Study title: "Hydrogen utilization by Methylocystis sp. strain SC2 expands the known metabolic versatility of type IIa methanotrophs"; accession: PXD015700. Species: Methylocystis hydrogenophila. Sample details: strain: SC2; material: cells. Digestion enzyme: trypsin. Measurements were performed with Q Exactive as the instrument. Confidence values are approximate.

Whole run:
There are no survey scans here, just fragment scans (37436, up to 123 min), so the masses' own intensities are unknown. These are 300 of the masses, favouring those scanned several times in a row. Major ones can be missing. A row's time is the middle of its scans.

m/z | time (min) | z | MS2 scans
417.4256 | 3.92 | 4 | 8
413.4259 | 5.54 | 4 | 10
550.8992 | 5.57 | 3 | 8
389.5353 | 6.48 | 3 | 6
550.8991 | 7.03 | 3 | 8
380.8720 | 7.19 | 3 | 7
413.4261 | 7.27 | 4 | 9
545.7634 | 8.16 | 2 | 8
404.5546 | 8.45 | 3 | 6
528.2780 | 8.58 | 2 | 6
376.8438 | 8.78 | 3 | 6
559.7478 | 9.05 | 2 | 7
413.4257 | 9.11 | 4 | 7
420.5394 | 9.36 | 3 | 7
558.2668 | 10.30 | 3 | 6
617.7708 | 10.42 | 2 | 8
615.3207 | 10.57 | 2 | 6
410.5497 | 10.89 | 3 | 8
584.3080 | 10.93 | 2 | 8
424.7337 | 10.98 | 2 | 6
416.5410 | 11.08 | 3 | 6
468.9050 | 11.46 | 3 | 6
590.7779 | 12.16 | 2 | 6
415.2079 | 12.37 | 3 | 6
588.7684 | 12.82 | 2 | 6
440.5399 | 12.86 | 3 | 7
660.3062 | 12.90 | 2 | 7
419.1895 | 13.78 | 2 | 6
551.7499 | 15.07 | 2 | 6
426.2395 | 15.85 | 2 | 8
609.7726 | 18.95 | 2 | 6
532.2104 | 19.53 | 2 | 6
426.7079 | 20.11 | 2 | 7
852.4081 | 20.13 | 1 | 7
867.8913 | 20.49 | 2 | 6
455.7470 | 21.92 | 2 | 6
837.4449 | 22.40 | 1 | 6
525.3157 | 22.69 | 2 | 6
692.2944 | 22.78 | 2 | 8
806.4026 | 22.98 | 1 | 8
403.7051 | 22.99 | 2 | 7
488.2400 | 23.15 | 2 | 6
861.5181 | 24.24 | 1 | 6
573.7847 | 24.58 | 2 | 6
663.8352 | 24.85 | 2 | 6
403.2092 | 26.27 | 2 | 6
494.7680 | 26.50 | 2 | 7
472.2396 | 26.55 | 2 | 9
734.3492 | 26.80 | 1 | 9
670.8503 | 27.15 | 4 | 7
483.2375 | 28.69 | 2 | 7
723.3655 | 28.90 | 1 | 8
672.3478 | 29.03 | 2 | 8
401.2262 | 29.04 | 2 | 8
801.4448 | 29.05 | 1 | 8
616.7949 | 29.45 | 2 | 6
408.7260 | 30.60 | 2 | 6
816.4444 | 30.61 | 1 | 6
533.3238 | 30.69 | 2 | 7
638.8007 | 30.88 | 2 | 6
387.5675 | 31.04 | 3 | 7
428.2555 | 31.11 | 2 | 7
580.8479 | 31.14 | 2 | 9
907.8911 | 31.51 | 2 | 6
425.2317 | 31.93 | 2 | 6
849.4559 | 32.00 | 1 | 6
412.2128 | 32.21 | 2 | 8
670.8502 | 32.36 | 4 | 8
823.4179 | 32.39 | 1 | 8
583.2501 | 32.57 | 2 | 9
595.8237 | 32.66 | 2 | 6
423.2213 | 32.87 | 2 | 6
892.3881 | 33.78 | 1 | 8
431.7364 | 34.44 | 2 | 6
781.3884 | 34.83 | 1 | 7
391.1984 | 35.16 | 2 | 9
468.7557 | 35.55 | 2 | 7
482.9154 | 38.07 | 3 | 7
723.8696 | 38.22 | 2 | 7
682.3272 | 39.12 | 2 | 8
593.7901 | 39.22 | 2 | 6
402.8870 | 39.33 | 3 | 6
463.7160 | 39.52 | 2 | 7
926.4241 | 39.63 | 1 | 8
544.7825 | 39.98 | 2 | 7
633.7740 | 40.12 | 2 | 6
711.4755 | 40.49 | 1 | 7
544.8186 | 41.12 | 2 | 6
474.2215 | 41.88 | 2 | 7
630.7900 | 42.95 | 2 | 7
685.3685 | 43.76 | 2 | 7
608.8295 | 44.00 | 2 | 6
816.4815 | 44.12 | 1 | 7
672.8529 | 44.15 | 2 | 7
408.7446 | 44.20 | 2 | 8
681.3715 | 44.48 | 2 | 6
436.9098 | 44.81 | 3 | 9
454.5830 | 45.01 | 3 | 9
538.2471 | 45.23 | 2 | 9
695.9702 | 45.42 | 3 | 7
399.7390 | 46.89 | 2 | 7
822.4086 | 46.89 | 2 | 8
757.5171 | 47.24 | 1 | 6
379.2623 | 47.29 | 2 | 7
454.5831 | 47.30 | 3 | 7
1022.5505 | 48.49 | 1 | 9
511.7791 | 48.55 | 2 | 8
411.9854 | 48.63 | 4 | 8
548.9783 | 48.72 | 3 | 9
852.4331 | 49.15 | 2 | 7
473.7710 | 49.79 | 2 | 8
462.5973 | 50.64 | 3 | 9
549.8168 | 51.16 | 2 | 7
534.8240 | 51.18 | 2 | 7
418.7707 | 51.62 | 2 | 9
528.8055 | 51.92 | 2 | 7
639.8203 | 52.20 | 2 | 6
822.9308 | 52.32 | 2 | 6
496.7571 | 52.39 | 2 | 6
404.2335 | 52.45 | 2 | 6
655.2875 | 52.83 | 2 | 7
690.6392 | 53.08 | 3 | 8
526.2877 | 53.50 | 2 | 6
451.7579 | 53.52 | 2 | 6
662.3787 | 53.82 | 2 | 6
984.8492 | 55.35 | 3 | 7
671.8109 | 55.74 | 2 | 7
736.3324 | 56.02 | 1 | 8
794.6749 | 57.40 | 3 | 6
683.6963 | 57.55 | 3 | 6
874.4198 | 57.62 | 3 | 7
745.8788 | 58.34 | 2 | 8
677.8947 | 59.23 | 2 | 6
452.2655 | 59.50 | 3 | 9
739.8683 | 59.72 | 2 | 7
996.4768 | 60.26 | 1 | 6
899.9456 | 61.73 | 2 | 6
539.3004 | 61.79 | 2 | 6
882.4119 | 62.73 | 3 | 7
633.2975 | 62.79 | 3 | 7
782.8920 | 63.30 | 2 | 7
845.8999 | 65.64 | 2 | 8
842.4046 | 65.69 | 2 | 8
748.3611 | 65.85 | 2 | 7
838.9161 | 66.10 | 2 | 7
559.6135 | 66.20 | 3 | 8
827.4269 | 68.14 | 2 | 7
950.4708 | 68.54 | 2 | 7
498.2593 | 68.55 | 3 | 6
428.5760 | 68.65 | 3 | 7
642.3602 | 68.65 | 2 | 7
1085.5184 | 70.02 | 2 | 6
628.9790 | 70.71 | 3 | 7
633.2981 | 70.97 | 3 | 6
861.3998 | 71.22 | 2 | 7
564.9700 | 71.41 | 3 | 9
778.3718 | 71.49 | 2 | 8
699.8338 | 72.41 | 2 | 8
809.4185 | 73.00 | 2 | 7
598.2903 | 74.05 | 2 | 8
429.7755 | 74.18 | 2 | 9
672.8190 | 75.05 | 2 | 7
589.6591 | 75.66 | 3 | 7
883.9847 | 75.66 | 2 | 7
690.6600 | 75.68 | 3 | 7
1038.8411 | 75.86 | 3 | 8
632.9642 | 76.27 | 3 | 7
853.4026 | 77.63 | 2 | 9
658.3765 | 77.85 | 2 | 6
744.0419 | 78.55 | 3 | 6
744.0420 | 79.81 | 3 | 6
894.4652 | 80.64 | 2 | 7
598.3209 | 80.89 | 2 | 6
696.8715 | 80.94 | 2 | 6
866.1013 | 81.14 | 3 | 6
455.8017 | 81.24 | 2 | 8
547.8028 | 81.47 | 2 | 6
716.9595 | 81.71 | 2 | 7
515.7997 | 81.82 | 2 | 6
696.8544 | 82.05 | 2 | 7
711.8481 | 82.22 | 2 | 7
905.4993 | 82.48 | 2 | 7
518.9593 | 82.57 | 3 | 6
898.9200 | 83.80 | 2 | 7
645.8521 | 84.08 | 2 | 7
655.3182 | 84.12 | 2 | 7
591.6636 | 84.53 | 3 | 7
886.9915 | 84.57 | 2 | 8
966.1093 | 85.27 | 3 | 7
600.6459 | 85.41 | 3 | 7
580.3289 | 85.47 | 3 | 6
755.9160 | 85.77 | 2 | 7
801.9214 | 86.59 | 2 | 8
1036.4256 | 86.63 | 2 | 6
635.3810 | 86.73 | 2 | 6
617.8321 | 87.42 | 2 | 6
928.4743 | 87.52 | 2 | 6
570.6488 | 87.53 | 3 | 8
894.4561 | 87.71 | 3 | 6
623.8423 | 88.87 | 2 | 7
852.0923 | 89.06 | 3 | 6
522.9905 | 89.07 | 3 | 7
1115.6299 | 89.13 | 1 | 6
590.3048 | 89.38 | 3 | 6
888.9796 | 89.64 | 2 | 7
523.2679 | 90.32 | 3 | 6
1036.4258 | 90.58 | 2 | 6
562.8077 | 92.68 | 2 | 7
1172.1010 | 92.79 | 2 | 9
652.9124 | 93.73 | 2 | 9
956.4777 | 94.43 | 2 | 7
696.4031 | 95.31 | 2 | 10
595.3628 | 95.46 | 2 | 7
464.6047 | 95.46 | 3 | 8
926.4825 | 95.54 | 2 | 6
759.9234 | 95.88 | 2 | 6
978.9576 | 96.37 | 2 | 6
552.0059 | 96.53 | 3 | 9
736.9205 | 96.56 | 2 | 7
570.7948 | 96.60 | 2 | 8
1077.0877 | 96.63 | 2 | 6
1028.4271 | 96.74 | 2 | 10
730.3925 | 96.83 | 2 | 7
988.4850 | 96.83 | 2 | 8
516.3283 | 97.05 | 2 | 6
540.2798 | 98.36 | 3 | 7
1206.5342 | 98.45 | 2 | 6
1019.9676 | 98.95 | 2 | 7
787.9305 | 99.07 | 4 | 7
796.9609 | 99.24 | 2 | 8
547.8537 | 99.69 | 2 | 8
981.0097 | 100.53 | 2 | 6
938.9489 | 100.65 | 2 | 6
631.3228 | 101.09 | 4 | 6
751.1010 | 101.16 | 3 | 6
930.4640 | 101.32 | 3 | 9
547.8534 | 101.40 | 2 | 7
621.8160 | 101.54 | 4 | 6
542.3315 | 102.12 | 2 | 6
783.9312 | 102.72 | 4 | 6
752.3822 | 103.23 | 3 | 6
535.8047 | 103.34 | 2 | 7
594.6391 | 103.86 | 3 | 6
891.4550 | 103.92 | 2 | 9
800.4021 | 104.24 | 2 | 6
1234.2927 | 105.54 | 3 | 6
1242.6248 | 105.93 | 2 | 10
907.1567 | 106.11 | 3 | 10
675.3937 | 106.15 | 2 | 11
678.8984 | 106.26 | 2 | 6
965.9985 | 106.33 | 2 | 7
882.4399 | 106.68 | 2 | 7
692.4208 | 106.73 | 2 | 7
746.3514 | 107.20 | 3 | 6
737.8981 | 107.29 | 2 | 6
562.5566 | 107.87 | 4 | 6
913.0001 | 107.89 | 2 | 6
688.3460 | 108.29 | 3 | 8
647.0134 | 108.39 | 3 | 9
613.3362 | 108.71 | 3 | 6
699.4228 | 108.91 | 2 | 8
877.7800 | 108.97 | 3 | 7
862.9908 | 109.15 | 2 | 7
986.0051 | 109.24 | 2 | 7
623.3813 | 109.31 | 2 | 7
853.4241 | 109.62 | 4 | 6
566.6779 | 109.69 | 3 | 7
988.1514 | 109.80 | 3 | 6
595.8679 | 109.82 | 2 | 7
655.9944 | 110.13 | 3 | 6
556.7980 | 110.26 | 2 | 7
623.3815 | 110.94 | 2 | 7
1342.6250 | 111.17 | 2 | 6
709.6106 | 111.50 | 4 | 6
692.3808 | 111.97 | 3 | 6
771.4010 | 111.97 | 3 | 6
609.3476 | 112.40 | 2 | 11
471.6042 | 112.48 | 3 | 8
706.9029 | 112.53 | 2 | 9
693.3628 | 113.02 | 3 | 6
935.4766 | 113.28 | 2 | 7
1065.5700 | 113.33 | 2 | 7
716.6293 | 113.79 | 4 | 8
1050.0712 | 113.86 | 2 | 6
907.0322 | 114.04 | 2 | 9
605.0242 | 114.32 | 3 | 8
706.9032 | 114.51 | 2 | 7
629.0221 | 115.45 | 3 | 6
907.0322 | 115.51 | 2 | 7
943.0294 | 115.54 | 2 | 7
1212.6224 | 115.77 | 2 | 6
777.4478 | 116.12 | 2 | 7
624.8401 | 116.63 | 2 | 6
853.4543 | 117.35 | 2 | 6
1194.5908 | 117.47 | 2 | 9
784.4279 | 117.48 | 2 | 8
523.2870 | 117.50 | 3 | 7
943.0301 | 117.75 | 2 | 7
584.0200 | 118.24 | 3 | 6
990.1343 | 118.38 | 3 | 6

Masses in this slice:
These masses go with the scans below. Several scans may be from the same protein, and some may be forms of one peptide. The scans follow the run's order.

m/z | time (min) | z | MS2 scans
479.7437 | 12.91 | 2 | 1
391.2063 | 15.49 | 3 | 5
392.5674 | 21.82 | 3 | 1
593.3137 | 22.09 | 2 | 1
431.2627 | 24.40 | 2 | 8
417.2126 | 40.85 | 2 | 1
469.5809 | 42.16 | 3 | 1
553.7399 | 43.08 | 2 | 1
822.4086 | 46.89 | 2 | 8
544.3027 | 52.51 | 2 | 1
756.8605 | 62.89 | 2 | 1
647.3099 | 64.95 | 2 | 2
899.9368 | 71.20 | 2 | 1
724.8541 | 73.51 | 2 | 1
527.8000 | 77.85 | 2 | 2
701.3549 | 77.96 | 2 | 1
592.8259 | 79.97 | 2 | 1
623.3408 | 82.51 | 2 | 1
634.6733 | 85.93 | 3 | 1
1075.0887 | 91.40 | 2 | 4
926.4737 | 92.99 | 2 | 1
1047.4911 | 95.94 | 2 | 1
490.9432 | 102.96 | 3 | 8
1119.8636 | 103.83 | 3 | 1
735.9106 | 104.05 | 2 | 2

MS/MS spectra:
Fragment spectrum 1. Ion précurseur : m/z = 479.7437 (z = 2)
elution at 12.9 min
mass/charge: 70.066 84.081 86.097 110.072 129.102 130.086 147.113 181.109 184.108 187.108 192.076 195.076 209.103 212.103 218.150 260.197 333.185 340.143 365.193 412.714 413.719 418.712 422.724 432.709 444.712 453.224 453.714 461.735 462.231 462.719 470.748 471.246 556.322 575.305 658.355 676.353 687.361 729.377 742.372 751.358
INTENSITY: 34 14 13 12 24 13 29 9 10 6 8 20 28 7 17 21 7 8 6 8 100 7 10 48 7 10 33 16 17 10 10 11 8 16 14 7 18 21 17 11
Likeliest peptide: NPATGEEIK (almost certain, 99%)
From: HU family DNA-binding protein (EHO51_09865, A0A3G8M744, Methylocystis rosea)
Interpreted peaks: immonium P at 70.066 | immonium K-NH3 at 84.081 | immonium L/I at 86.097 | y1-H2O at 129.102 | y1-NH3 at 130.086 | y1 at 147.113 | a2 at 184.108 | b2-NH3 at 195.076 | b2 at 212.103 | y2 at 260.197 | y7-H2O^2 at 365.193 | y8-H2O^2 at 413.719 | y8^2 at 422.724 | y5 at 575.305 | y6 at 676.353 | y7-H2O at 729.377

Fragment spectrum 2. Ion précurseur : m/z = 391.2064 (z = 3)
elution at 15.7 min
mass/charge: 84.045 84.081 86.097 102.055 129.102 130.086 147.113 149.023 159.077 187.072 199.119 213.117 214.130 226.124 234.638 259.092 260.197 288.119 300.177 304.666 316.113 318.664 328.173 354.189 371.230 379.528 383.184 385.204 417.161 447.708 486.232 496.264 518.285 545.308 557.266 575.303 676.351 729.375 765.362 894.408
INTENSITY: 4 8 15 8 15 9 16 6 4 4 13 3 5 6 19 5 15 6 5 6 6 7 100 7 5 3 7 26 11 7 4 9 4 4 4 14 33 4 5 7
Compared with scan 1, this peptide measures about 213.12 Da heavier. Shared peaks include that scan's y1, y2, y5 and y6.
Likeliest peptide: GRNPATGEEIK (almost certain, 99%)
From: HU family DNA-binding protein (EHO51_09865, A0A3G8M744, Methylocystis rosea)
Interpreted peaks: immonium E-H2O at 84.045 | immonium K-NH3 at 84.081 | immonium L/I at 86.097 | immonium E at 102.055 | y1-H2O at 129.102 | y1-NH3 at 130.086 | y1 at 147.113 | internal-TG at 159.077 | internal-GE at 187.072 | b4^2 at 213.117 | b2 at 214.130 | internal-EE at 259.092 | y2 at 260.197 | internal-TGE at 288.119 | a3 at 300.177 | internal-GEE at 316.113 | b7-H2O^2 at 318.664 | b3 at 328.173 | y3-H2O at 371.230 | b8-H2O^2 at 383.184 | parent-H2O^3 at 385.204 | internal-TGEE at 417.161 | b9-H2O^2 at 447.708 | b5 at 496.264 | y4 at 518.285 | y5 at 575.303 | y6 at 676.351 | y7-H2O at 729.375 | b8-H2O at 765.362 | b9-H2O at 894.408

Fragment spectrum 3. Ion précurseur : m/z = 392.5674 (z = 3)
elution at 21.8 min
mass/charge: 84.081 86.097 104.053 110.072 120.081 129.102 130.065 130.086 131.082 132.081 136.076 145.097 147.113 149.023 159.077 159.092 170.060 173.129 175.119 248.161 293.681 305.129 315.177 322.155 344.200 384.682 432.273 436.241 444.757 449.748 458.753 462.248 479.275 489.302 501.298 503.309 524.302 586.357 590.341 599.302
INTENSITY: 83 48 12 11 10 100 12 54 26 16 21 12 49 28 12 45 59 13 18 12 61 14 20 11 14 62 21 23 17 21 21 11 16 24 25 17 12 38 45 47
Likeliest peptide: SARFKPGATLK (almost certain, 99%)
From: HU family DNA-binding protein (EHO51_09865, A0A3G8M744, Methylocystis rosea)
Interpreted peaks: immonium K-NH3 at 84.081 | immonium L/I at 86.097 | immonium F at 120.081 | y1-H2O at 129.102 | y1-NH3 at 130.086 | a2 at 131.082 | y1 at 147.113 | b2 at 159.077 | y6^2 at 293.681 | b3 at 315.177 | b6^2 at 344.200 | internal-RFK at 432.273 | b9-H2O^2 at 449.748 | b9^2 at 458.753 | b4 at 462.248 | y5 at 489.302 | internal-ARFK at 503.309 | y6 at 586.357 | b5 at 590.341

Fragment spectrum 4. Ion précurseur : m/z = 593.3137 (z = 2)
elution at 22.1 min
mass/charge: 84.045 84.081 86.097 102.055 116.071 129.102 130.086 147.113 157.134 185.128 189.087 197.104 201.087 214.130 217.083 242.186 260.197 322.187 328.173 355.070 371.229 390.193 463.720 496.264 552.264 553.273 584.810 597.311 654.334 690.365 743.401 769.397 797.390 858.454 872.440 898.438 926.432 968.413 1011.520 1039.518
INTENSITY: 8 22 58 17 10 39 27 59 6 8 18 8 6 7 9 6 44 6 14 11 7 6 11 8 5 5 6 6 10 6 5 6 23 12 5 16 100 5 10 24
Against scan 2, the neutral mass is about 14.02 Da heavier. Recurring here: that scan's b2, b3, b5, y1 and y2. Moved by the same mass: scan 2's y6 to 690.365.
Likeliest peptide: GRNPATGE(me)EIK (highly likely, 90%)
From: HU family DNA-binding protein (EHO51_09865, A0A3G8M744, Methylocystis rosea)
Interpreted peaks: immonium E-H2O at 84.045 | immonium K-NH3 at 84.081 | immonium L/I at 86.097 | immonium E at 102.055 | y1-H2O at 129.102 | y1-NH3 at 130.086 | y1 at 147.113 | b2-NH3 at 197.104 | internal-GE(me) at 201.087 | b2 at 214.130 | y2-H2O at 242.186 | y2 at 260.197 | b3 at 328.173 | y3-H2O at 371.229 | b8-H2O^2 at 390.193 | b9^2 at 463.720 | b5 at 496.264 | b6 at 597.311 | b7 at 654.334 | y6 at 690.365 | y7-H2O at 743.401 | a8 at 769.397 | b8 at 797.390 | y8 at 858.454 | a9 at 898.438 | b9 at 926.432 | a10 at 1011.520 | b10 at 1039.518

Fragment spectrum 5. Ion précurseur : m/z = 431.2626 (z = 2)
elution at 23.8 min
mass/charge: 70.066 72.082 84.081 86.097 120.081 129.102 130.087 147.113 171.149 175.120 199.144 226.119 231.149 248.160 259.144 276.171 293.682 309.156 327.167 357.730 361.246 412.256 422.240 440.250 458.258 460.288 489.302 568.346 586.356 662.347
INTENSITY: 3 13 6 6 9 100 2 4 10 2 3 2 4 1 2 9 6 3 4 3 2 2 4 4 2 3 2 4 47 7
Compared with scan 3, the neutral mass is about 314.17 Da lighter. Recurring here: scan 3's y1, y5, y6 and y6^2. Shifted by that mass: scan 3's b5 to 276.171 (b2 here).
Likeliest peptide: FKPGATLK (almost certain, 99%)
From: HU family DNA-binding protein (EHO51_09865, A0A3G8M744, Methylocystis rosea)
Interpreted peaks: immonium P at 70.066 | immonium K-NH3 at 84.081 | immonium L/I at 86.097 | immonium F at 120.081 | y1-H2O at 129.102 | y1-NH3 at 130.087 | y1 at 147.113 | internal-PGA at 226.119 | b2-NH3 at 259.144 | b2 at 276.171 | y6^2 at 293.682 | internal-PGAT at 327.167 | y7^2 at 357.730 | y3 at 361.246 | internal-PGATL at 440.250 | y5 at 489.302 | y6-H2O at 568.346 | y6 at 586.356

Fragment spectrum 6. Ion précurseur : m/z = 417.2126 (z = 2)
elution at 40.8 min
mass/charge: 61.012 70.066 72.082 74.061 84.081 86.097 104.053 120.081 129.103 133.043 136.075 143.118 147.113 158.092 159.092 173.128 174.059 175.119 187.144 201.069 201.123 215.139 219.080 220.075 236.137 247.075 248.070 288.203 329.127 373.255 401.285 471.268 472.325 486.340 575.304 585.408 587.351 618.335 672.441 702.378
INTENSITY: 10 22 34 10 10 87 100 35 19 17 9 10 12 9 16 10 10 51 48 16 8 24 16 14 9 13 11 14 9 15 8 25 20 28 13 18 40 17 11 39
Likeliest peptide: MDDALIR (highly likely, 95%)
From: a variant or close relative of DNA polymerase I (polA, A0ABX6EL63, Methylocystis rosea)
Interpreted peaks: immonium L/I at 86.097 | immonium M at 104.053 | y1-NH3 at 158.092 | y1 at 175.119 | a2 at 219.080 | b2 at 247.075 | y2 at 288.203 | y3 at 401.285 | y4 at 472.325 | y5 at 587.351 | y6 at 702.378
Further peaks fit a co-eluting peptide: C(cam)SVLVVR/2 at m/z 416.74, with b2 at 248.070 | y3 at 373.255 | y4 at 486.340 | y5 at 585.408 | y6 at 672.441

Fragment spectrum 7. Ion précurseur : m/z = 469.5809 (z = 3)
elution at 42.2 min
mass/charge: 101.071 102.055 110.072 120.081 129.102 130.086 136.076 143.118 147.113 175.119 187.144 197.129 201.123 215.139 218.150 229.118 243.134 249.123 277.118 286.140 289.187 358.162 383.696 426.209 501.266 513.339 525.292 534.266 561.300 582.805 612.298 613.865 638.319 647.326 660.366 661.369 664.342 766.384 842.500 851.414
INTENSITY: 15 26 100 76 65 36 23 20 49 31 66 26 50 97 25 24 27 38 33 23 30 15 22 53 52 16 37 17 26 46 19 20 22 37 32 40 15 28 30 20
Likeliest peptide: LEDLGLHQPDAAK (almost certain, 99%)
From: DNA polymerase I (polA, A0ABX6EL63, Methylocystis rosea)
Interpreted peaks: immonium Q at 101.071 | immonium E at 102.055 | immonium H at 110.072 | y1-H2O at 129.102 | y1-NH3 at 130.086 | y1 at 147.113 | y2-NH3 at 201.123 | a2 at 215.139 | y2 at 218.150 | internal-DL at 229.118 | b2 at 243.134 | internal-DLG at 286.140 | y3 at 289.187 | b3 at 358.162 | y7^2 at 383.696 | y5 at 501.266 | y10^2 at 525.292 | y11^2 at 582.805 | y6-NH3 at 612.298 | y12-H2O^2 at 638.319 | y12^2 at 647.326 | y7 at 766.384

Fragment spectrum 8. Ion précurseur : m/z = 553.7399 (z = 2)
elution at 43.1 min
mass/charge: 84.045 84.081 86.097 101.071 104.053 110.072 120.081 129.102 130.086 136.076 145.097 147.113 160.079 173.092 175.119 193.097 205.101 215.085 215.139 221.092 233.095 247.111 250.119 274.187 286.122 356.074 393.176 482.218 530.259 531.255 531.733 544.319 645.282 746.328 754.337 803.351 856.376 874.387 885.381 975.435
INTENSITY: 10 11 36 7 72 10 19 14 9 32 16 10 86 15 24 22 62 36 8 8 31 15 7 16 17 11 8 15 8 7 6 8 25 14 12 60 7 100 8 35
Likeliest peptide: MTAGTYC(cam)FR (almost certain, 99%)
From: Serine--tRNA ligase (serS, A0A3G8M637, Methylocystis rosea)
Interpreted peaks: immonium M at 104.053 | immonium F at 120.081 | immonium Y at 136.076 | internal-TA-CO at 145.097 | internal-TA at 173.092 | y1 at 175.119 | a2 at 205.101 | b2-H2O at 215.085 | b2 at 233.095 | b3-H2O at 286.122 | y6-H2O^2 at 393.176 | y3 at 482.218 | y4 at 645.282 | y5 at 746.328 | y6 at 803.351 | y7-H2O at 856.376 | y7 at 874.387 | y8 at 975.435

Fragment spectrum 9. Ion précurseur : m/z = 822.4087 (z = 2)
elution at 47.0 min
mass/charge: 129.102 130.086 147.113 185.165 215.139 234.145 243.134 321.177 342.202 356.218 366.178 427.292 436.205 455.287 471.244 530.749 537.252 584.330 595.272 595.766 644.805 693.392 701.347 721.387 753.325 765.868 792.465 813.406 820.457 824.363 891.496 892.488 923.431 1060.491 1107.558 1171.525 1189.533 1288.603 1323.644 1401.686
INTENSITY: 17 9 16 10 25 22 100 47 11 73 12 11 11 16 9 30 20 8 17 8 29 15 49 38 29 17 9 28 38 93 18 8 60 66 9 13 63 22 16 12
Likeliest peptide: LELVEHVASETDSSK (almost certain, 99%)
From: HU family DNA-binding protein (EHO51_09865, A0A3G8M744, Methylocystis rosea)
Interpreted peaks: y1-H2O at 129.102 | y1-NH3 at 130.086 | y1 at 147.113 | a2 at 215.139 | y2 at 234.145 | b2 at 243.134 | y3 at 321.177 | internal-ELV at 342.202 | b3 at 356.218 | internal-VEH at 366.178 | a4 at 427.292 | y4 at 436.205 | b4 at 455.287 | internal-ELVE at 471.244 | y10^2 at 530.749 | y5 at 537.252 | b5 at 584.330 | y11^2 at 595.272 | y12^2 at 644.805 | a6 at 693.392 | y13^2 at 701.347 | b6 at 721.387 | y7 at 753.325 | y14^2 at 765.868 | a7 at 792.465 | parent-H2O^2 at 813.406 | b7 at 820.457 | y8 at 824.363 | b8 at 891.496 | y9 at 923.431 | y10 at 1060.491 | b10 at 1107.558 | y11-H2O at 1171.525 | y11 at 1189.533 | y12 at 1288.603 | b12 at 1323.644 | y13 at 1401.686

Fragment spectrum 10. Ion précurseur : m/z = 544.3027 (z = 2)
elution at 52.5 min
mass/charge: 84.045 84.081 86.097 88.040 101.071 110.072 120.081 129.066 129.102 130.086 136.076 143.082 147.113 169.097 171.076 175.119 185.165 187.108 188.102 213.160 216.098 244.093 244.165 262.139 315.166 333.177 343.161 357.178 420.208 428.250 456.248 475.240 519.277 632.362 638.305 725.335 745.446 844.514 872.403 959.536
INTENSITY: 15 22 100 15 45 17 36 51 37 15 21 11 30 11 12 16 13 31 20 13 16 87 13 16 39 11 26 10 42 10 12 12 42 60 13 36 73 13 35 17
Likeliest peptide: GADVLIVSADK (almost certain, 99%)
From: DNA polymerase I (polA, A0ABX6EL63, Methylocystis rosea)
Interpreted peaks: immonium K-NH3 at 84.081 | immonium L/I at 86.097 | immonium D at 88.040 | a2 at 101.071 | b2 at 129.066 | y1-H2O at 129.102 | y1-NH3 at 130.086 | y1 at 147.113 | internal-VS-H2O at 169.097 | internal-VL-CO at 185.165 | internal-VS at 187.108 | internal-VL at 213.160 | a3 at 216.098 | b3 at 244.093 | y2 at 262.139 | y3-H2O at 315.166 | y3 at 333.177 | b4 at 343.161 | y4 at 420.208 | a5 at 428.250 | b5 at 456.248 | y5 at 519.277 | y6 at 632.362 | y7 at 745.446 | y8 at 844.514 | y9 at 959.536

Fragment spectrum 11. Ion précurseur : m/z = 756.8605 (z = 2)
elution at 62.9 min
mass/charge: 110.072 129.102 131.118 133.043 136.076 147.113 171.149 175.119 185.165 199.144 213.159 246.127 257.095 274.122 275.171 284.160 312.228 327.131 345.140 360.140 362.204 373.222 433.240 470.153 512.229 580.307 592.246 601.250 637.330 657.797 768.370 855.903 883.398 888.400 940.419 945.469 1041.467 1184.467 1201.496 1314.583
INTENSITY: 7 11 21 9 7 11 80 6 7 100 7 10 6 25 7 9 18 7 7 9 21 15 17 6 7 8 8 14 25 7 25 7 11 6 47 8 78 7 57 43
Likeliest peptide: VVLC(cam)TGDMGFASQK (almost certain, 99%)
From: Serine--tRNA ligase (serS, A0A3G8M637, Methylocystis rosea)
Interpreted peaks: y1-H2O at 129.102 | immonium C(cam) at 133.043 | y1 at 147.113 | a2 at 171.149 | internal-VL-CO at 185.165 | b2 at 199.144 | internal-VL at 213.159 | internal-LC(cam)-CO at 246.127 | internal-LC(cam) at 274.122 | y2 at 275.171 | b3 at 312.228 | y3 at 362.204 | y4 at 433.240 | y10-H2O^2 at 512.229 | y5 at 580.307 | y11-H2O^2 at 592.246 | y11^2 at 601.250 | y6 at 637.330 | y12^2 at 657.797 | y7 at 768.370 | y8 at 883.398 | y9 at 940.419 | y10 at 1041.467 | y11-NH3 at 1184.467 | y11 at 1201.496 | y12 at 1314.583

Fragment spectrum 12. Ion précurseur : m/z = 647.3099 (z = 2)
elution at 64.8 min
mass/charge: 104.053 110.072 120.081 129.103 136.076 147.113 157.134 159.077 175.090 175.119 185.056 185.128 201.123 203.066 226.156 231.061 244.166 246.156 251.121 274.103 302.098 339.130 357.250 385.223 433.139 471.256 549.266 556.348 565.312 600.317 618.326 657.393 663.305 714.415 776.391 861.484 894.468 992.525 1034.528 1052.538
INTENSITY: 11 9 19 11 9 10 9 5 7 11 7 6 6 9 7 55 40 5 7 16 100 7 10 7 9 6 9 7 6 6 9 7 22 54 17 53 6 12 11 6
Likeliest peptide: DDAMFGTAQLPK (almost certain, 99%)
From: Serine--tRNA ligase (serS, A0A3G8M637, Methylocystis rosea)
Interpreted peaks: immonium M at 104.053 | immonium F at 120.081 | y1-H2O at 129.103 | y1 at 147.113 | internal-GT at 159.077 | a2 at 203.066 | y2-H2O at 226.156 | b2 at 231.061 | y2 at 244.166 | a3 at 274.103 | b3 at 302.098 | y3 at 357.250 | b4 at 433.139 | y5 at 556.348 | y6 at 657.393 | y7 at 714.415 | y8 at 861.484 | y9 at 992.525

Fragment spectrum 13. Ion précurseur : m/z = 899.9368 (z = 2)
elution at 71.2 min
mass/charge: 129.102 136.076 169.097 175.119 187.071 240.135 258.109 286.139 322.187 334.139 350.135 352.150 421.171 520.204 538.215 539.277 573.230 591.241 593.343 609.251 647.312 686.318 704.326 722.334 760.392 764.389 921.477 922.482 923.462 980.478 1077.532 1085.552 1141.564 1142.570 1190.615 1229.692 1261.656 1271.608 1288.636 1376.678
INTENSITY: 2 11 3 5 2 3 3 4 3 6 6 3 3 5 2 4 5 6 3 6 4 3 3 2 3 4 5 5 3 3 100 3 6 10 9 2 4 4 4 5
Likeliest peptide: STYADALPGYINAETGR (almost certain, 99%)
From: DNA polymerase I (polA, A0ABX6EL63, Methylocystis rosea)
Interpreted peaks: immonium Y at 136.076 | y1 at 175.119 | internal-AD at 187.071 | internal-ADA at 258.109 | b3-H2O at 334.139 | internal-YAD at 350.135 | b3 at 352.150 | internal-YADA at 421.171 | b5-H2O at 520.204 | b5 at 538.215 | y10^2 at 539.277 | b6-H2O at 591.241 | b6 at 609.251 | y6 at 647.312 | b7-H2O at 704.326 | b7 at 722.334 | y7 at 760.392 | y8 at 923.462 | y9 at 980.478 | y10 at 1077.532 | y11 at 1190.615 | y12 at 1261.656 | y13 at 1376.678

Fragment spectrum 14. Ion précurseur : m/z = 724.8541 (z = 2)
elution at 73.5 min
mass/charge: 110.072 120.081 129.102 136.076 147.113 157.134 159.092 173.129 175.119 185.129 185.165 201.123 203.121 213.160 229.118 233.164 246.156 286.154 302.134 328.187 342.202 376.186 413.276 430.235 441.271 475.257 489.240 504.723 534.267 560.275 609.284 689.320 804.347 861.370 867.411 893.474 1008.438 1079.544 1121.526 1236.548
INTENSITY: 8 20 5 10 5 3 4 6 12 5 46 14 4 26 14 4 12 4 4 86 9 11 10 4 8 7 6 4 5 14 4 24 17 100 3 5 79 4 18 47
Likeliest peptide: VLDLFGDEANEAR (almost certain, 99%)
From: DUF4239 domain-containing protein (EHO51_00395, A0A3G8MCA7, Methylocystis rosea)
Interpreted peaks: immonium F at 120.081 | y1 at 175.119 | a2 at 185.165 | internal-LD-CO at 201.123 | b2 at 213.160 | internal-LD at 229.118 | y2 at 246.156 | b3 at 328.187 | internal-LDL at 342.202 | internal-DLF at 376.186 | a4 at 413.276 | b4 at 441.271 | y4 at 489.240 | y9^2 at 504.723 | y5 at 560.275 | y6 at 689.320 | y7 at 804.347 | y8 at 861.370 | y9 at 1008.438 | y10 at 1121.526 | y11 at 1236.548

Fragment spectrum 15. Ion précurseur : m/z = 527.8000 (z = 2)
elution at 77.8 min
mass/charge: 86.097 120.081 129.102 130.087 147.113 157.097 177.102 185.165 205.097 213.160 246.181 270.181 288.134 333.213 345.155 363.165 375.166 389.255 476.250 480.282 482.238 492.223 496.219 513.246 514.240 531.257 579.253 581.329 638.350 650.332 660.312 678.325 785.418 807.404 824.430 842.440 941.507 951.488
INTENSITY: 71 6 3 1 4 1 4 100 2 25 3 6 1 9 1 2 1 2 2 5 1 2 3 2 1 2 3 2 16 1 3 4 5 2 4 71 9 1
Likeliest peptide: LVGFGTFSVK (almost certain, 99%)
From: HU family DNA-binding protein (EHO51_09865, A0A3G8M744, Methylocystis rosea)
Interpreted peaks: immonium L/I at 86.097 | immonium F at 120.081 | y1-H2O at 129.102 | y1-NH3 at 130.087 | y1 at 147.113 | internal-VG at 157.097 | internal-GF-CO at 177.102 | a2 at 185.165 | internal-GF at 205.097 | b2 at 213.160 | y2 at 246.181 | b3 at 270.181 | y3 at 333.213 | internal-GFGT at 363.165 | y4 at 480.282 | y5 at 581.329 | y6 at 638.350 | y7 at 785.418 | y8-H2O at 824.430 | y8 at 842.440 | y9 at 941.507

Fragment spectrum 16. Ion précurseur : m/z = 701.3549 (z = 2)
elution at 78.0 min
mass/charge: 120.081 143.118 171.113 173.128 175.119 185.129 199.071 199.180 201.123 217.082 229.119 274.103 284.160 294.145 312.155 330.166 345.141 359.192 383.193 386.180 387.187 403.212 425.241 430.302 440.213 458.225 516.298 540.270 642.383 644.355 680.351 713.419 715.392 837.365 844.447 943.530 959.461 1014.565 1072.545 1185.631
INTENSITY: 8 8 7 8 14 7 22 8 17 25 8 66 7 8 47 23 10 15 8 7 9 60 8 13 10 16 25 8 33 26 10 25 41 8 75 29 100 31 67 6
Likeliest peptide: ESILDEAQLPMR (almost certain, 99%)
From: Serine--tRNA ligase (serS, A0A3G8M637, Methylocystis rosea)
Interpreted peaks: internal-SI-CO at 173.128 | y1 at 175.119 | b2-H2O at 199.071 | internal-SI at 201.123 | b2 at 217.082 | internal-LD at 229.119 | b3-H2O at 312.155 | b3 at 330.166 | y3 at 403.212 | b4-H2O at 425.241 | y4 at 516.298 | b5-H2O at 540.270 | y5 at 644.355 | y6 at 715.392 | y8 at 959.461 | y9 at 1072.545 | y10 at 1185.631
Further peaks fit a co-eluting peptide: TGDIAVMAPDGLIK/2 at m/z 700.88, with b3 at 274.103 | b4 at 387.187 | y4 at 430.302 | b5 at 458.225 | y6 at 642.383 | y7 at 713.419 | y9 at 943.530 | y10 at 1014.565

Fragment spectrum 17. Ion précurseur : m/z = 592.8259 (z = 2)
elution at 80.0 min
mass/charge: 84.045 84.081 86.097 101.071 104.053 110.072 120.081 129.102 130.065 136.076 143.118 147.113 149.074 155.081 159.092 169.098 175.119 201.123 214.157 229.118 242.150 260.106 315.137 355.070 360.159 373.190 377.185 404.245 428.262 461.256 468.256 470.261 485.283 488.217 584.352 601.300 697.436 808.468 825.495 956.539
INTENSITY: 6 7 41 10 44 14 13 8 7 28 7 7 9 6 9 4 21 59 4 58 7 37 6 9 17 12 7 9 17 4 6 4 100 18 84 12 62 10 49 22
Likeliest peptide: DLMQLVGPGVR (almost certain, 99%)
From: DNA polymerase I (polA, A0ABX6EL63, Methylocystis rosea)
Interpreted peaks: immonium Q-NH3 at 84.045 | immonium L/I at 86.097 | immonium Q at 101.071 | immonium M at 104.053 | internal-GP at 155.081 | y1 at 175.119 | a2 at 201.123 | internal-QL-CO at 214.157 | b2 at 229.118 | internal-QL at 242.150 | internal-MQ at 260.106 | b3 at 360.159 | internal-LMQ at 373.190 | y4 at 428.262 | y5-NH3 at 468.256 | y9-NH3^2 at 470.261 | y5 at 485.283 | b4 at 488.217 | y6 at 584.352 | b5 at 601.300 | y7 at 697.436 | y8-NH3 at 808.468 | y8 at 825.495 | y9 at 956.539

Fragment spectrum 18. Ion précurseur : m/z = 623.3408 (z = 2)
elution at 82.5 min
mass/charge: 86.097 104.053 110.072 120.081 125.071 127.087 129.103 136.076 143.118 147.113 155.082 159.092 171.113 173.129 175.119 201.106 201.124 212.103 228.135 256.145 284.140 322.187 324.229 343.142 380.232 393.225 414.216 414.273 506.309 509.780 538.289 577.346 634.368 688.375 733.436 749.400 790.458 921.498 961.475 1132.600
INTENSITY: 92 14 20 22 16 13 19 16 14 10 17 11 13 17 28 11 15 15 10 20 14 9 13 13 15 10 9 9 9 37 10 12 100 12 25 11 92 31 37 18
Likeliest peptide: LGGPMGVGALAFR (almost certain, 99%)
From: Cysteine desulfurase (F7D13_00540, A0ABX6ECF3, Methylocystis rosea)
Interpreted peaks: immonium L/I at 86.097 | immonium M at 104.053 | immonium F at 120.081 | internal-GP-CO at 127.087 | a2 at 143.118 | internal-GP at 155.082 | b2 at 171.113 | y1 at 175.119 | internal-GGP at 212.103 | b3 at 228.135 | y2 at 322.187 | internal-GGPM at 343.142 | y3 at 393.225 | y4 at 506.309 | y10^2 at 509.780 | y11^2 at 538.289 | y5 at 577.346 | y6 at 634.368 | y7 at 733.436 | y8 at 790.458 | y9 at 921.498 | y12 at 1132.600

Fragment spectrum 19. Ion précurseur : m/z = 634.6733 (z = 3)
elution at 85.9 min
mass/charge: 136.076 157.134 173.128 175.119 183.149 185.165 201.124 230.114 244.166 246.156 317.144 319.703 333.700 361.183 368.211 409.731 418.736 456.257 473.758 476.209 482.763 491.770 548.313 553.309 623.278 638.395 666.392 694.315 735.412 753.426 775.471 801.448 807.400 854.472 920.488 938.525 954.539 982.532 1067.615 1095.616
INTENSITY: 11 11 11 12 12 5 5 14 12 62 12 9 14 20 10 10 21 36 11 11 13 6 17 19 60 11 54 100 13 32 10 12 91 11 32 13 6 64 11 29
Likeliest peptide: RGLEPISTQLLAFDDAR (about even, 50%); RGLEPLSTQLLAFDDAR (about even, 50%)
From: Serine--tRNA ligase (serS, A0A3G8M637, Methylocystis rosea)
Interpreted peaks for the first candidate: internal-IS-CO at 173.128 | y1 at 175.119 | internal-IS at 201.124 | internal-TQ at 230.114 | y2 at 246.156 | internal-STQ at 317.144 | b6^2 at 333.700 | y3 at 361.183 | b7-H2O^2 at 368.211 | b8-H2O^2 at 418.736 | b4 at 456.257 | y4 at 476.209 | b9-H2O^2 at 482.763 | b9^2 at 491.770 | b10^2 at 548.313 | b5 at 553.309 | y5 at 623.278 | a6 at 638.395 | b6 at 666.392 | y6 at 694.315 | b7-H2O at 735.412 | b7 at 753.426 | y7 at 807.400 | b8 at 854.472 | y8 at 920.488 | a9 at 954.539 | b9 at 982.532 | a10 at 1067.615 | b10 at 1095.616

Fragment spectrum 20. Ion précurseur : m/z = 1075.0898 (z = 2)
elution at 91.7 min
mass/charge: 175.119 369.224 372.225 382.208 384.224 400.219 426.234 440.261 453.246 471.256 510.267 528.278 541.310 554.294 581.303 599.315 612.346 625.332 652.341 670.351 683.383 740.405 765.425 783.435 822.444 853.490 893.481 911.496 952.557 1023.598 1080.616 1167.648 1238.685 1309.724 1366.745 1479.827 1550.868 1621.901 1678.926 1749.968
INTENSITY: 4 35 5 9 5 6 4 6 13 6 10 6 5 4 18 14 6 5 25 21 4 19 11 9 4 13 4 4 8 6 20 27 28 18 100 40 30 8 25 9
Likeliest peptide: none found

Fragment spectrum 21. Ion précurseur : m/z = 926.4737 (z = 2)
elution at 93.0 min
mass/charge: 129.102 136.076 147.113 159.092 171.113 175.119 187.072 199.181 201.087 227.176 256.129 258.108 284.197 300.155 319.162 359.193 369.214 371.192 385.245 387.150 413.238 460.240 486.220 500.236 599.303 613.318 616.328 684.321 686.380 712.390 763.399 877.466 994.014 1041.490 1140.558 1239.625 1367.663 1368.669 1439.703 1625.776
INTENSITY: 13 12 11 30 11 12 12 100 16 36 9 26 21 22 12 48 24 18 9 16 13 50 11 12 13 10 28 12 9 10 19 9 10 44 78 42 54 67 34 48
Likeliest peptide: LIGEAEVVDYFGVTPDK (almost certain, 99%)
From: DNA polymerase I (polA, A0ABX6EL63, Methylocystis rosea)
Interpreted peaks: y1-H2O at 129.102 | immonium Y at 136.076 | y1 at 147.113 | internal-IG at 171.113 | internal-GE at 187.072 | a2 at 199.181 | internal-EA at 201.087 | b2 at 227.176 | internal-GEA at 258.108 | b3 at 284.197 | internal-IGE at 300.155 | y3 at 359.193 | internal-IGEA at 371.192 | a4 at 385.245 | internal-GEAE at 387.150 | b4 at 413.238 | y4 at 460.240 | y6-NH3 at 599.303 | b6 at 613.318 | y6 at 616.328 | b7 at 712.390 | y7 at 763.399 | y9 at 1041.490 | y10 at 1140.558 | y11 at 1239.625 | y12 at 1368.669 | y13 at 1439.703 | y15 at 1625.776

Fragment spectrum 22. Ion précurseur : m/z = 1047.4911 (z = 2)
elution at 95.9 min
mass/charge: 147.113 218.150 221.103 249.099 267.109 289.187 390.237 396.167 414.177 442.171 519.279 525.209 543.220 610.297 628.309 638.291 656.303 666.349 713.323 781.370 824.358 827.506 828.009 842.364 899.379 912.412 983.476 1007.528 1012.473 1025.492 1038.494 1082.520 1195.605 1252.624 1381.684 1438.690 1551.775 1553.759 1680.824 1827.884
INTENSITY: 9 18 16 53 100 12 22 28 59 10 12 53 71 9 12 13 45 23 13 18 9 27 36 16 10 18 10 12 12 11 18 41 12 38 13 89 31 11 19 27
Likeliest peptide: EHFEIGEGLGLMDFETAAK (almost certain, 99%)
From: Serine--tRNA ligase (serS, A0A3G8M637, Methylocystis rosea)
Interpreted peaks: y1 at 147.113 | y2 at 218.150 | b2-H2O at 249.099 | b2 at 267.109 | y3 at 289.187 | y4 at 390.237 | b3-H2O at 396.167 | b3 at 414.177 | y5 at 519.279 | b4-H2O at 525.209 | b4 at 543.220 | a5 at 628.309 | b5-H2O at 638.291 | b5 at 656.303 | y6 at 666.349 | b6 at 713.323 | y7 at 781.370 | b7-H2O at 824.358 | b7 at 842.364 | y8 at 912.412 | b9 at 1012.473 | y9 at 1025.492 | parent-H2O^2 at 1038.494 | y10 at 1082.520 | y11 at 1195.605 | y12 at 1252.624 | y14 at 1438.690 | y15 at 1551.775 | y16 at 1680.824 | y17 at 1827.884

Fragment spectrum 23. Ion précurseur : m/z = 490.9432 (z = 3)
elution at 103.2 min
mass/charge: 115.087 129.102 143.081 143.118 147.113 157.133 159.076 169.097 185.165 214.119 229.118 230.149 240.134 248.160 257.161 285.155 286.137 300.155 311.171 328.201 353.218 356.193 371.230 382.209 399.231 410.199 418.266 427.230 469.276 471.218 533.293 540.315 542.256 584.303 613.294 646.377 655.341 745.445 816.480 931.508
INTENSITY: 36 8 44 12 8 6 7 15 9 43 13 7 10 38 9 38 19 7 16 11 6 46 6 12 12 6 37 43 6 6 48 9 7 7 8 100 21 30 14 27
Likeliest peptide: AAAAAAIDAVIDGITK (almost certain, 99%)
From: HU family DNA-binding protein (EHO51_09865, A0A3G8M744, Methylocystis rosea)
Interpreted peaks: a2 at 115.087 | y1-H2O at 129.102 | b2 at 143.081 | y1 at 147.113 | b3 at 214.119 | internal-ID at 229.118 | y2-H2O at 230.149 | y2 at 248.160 | a4 at 257.161 | b4 at 285.155 | internal-DAV at 286.137 | internal-AID at 300.155 | b5 at 356.193 | y4 at 418.266 | b6 at 427.230 | y5 at 533.293 | b7 at 540.315 | y6 at 646.377 | b8 at 655.341 | y7 at 745.445 | y8 at 816.480 | y9 at 931.508

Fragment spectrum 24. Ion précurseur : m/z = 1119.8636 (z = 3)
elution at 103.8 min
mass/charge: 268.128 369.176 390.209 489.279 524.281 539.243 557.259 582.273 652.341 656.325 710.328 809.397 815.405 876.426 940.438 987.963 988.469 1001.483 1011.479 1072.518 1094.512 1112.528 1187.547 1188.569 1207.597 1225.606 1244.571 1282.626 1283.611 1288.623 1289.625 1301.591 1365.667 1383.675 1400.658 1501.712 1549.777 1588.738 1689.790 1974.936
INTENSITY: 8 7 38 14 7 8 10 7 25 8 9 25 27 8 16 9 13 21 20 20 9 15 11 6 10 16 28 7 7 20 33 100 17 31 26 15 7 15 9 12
Likeliest peptide: none found

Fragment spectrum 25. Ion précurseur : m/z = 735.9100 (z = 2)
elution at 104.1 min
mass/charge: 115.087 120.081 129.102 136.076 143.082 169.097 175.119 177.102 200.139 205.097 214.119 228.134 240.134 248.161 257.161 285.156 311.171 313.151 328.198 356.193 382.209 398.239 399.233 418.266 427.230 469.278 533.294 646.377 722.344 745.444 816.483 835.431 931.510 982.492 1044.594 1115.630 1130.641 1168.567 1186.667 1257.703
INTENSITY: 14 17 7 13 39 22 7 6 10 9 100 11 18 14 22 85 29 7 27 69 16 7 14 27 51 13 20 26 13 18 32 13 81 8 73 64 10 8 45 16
The same neutral mass as scan 23, in a different charge state. The peaks in common include scan 23's b6, y2, y4, y5, y6, y7, y8 and y9.
Likeliest peptide: AAAAAAIDAVIDGITK (almost certain, 99%)
From: HU family DNA-binding protein (EHO51_09865, A0A3G8M744, Methylocystis rosea)
Interpreted peaks: a2 at 115.087 | y1-H2O at 129.102 | b2 at 143.082 | b3 at 214.119 | y2 at 248.161 | a4 at 257.161 | b4 at 285.156 | a5 at 328.198 | b5 at 356.193 | a6 at 399.233 | y4 at 418.266 | b6 at 427.230 | y5 at 533.294 | y6 at 646.377 | y7 at 745.444 | y8 at 816.483 | y9 at 931.510 | y10 at 1044.594 | y11 at 1115.630 | y12 at 1186.667 | y13 at 1257.703

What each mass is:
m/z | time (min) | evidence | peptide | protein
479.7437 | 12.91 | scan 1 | NPATGEEIK | HU family DNA-binding protein (A0A3G8M744)
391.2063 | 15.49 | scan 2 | GRNPATGEEIK | HU family DNA-binding protein (A0A3G8M744)
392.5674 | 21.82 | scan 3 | SARFKPGATLK | HU family DNA-binding protein (A0A3G8M744)
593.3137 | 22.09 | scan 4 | GRNPATGE(me)EIK | HU family DNA-binding protein (A0A3G8M744)
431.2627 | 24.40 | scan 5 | FKPGATLK | HU family DNA-binding protein (A0A3G8M744)
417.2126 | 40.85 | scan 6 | MDDALIR | a variant or close relative of polA
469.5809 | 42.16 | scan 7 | LEDLGLHQPDAAK | polA
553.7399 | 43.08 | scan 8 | MTAGTYC(cam)FR | serS
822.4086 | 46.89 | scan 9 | LELVEHVASETDSSK | HU family DNA-binding protein (A0A3G8M744)
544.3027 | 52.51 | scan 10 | GADVLIVSADK | polA
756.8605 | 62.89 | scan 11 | VVLC(cam)TGDMGFASQK | serS
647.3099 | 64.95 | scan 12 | DDAMFGTAQLPK | serS
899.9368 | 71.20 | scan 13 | STYADALPGYINAETGR | polA
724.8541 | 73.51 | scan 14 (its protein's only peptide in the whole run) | VLDLFGDEANEAR | DUF4239 domain-containing protein (A0A3G8MCA7) (rests on one peptide)
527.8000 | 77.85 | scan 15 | LVGFGTFSVK | HU family DNA-binding protein (A0A3G8M744)
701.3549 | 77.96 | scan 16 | ESILDEAQLPMR | serS
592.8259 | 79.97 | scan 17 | DLMQLVGPGVR | polA
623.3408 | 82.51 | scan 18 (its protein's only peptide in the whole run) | LGGPMGVGALAFR | Cysteine desulfurase (A0ABX6ECF3) (rests on one peptide)
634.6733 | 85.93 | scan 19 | RGLEPISTQLLAFDDAR (I or L uncertain) | serS
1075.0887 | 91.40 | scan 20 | unassigned | -
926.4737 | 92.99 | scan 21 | LIGEAEVVDYFGVTPDK | polA
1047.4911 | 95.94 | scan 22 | EHFEIGEGLGLMDFETAAK | serS
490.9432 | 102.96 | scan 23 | AAAAAAIDAVIDGITK | HU family DNA-binding protein (A0A3G8M744)
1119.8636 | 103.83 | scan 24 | unassigned | -
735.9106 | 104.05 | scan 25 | AAAAAAIDAVIDGITK | HU family DNA-binding protein (A0A3G8M744)

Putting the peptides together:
- Scans 1, 2, 3, 4, 5, 9, 15, 23 and 25: 7 peptides of HU family DNA-binding protein (EHO51_09865, A0A3G8M744, Methylocystis rosea). These scans cover residues 4-34, 44-53, 60-70 and 76-86 of its 93 residues.
- Scans 6, 7, 10, 13, 17 and 21: 6 peptides of DNA polymerase I (polA, A0ABX6EL63, Methylocystis rosea) or of its close relatives.
- Scans 8, 11, 12, 16, 19 and 22: 6 peptides of Serine--tRNA ligase (serS, A0A3G8M637, Methylocystis rosea). These scans cover residues 21-37, 140-158, 203-214, 279-299 and 357-370 of its 461 residues.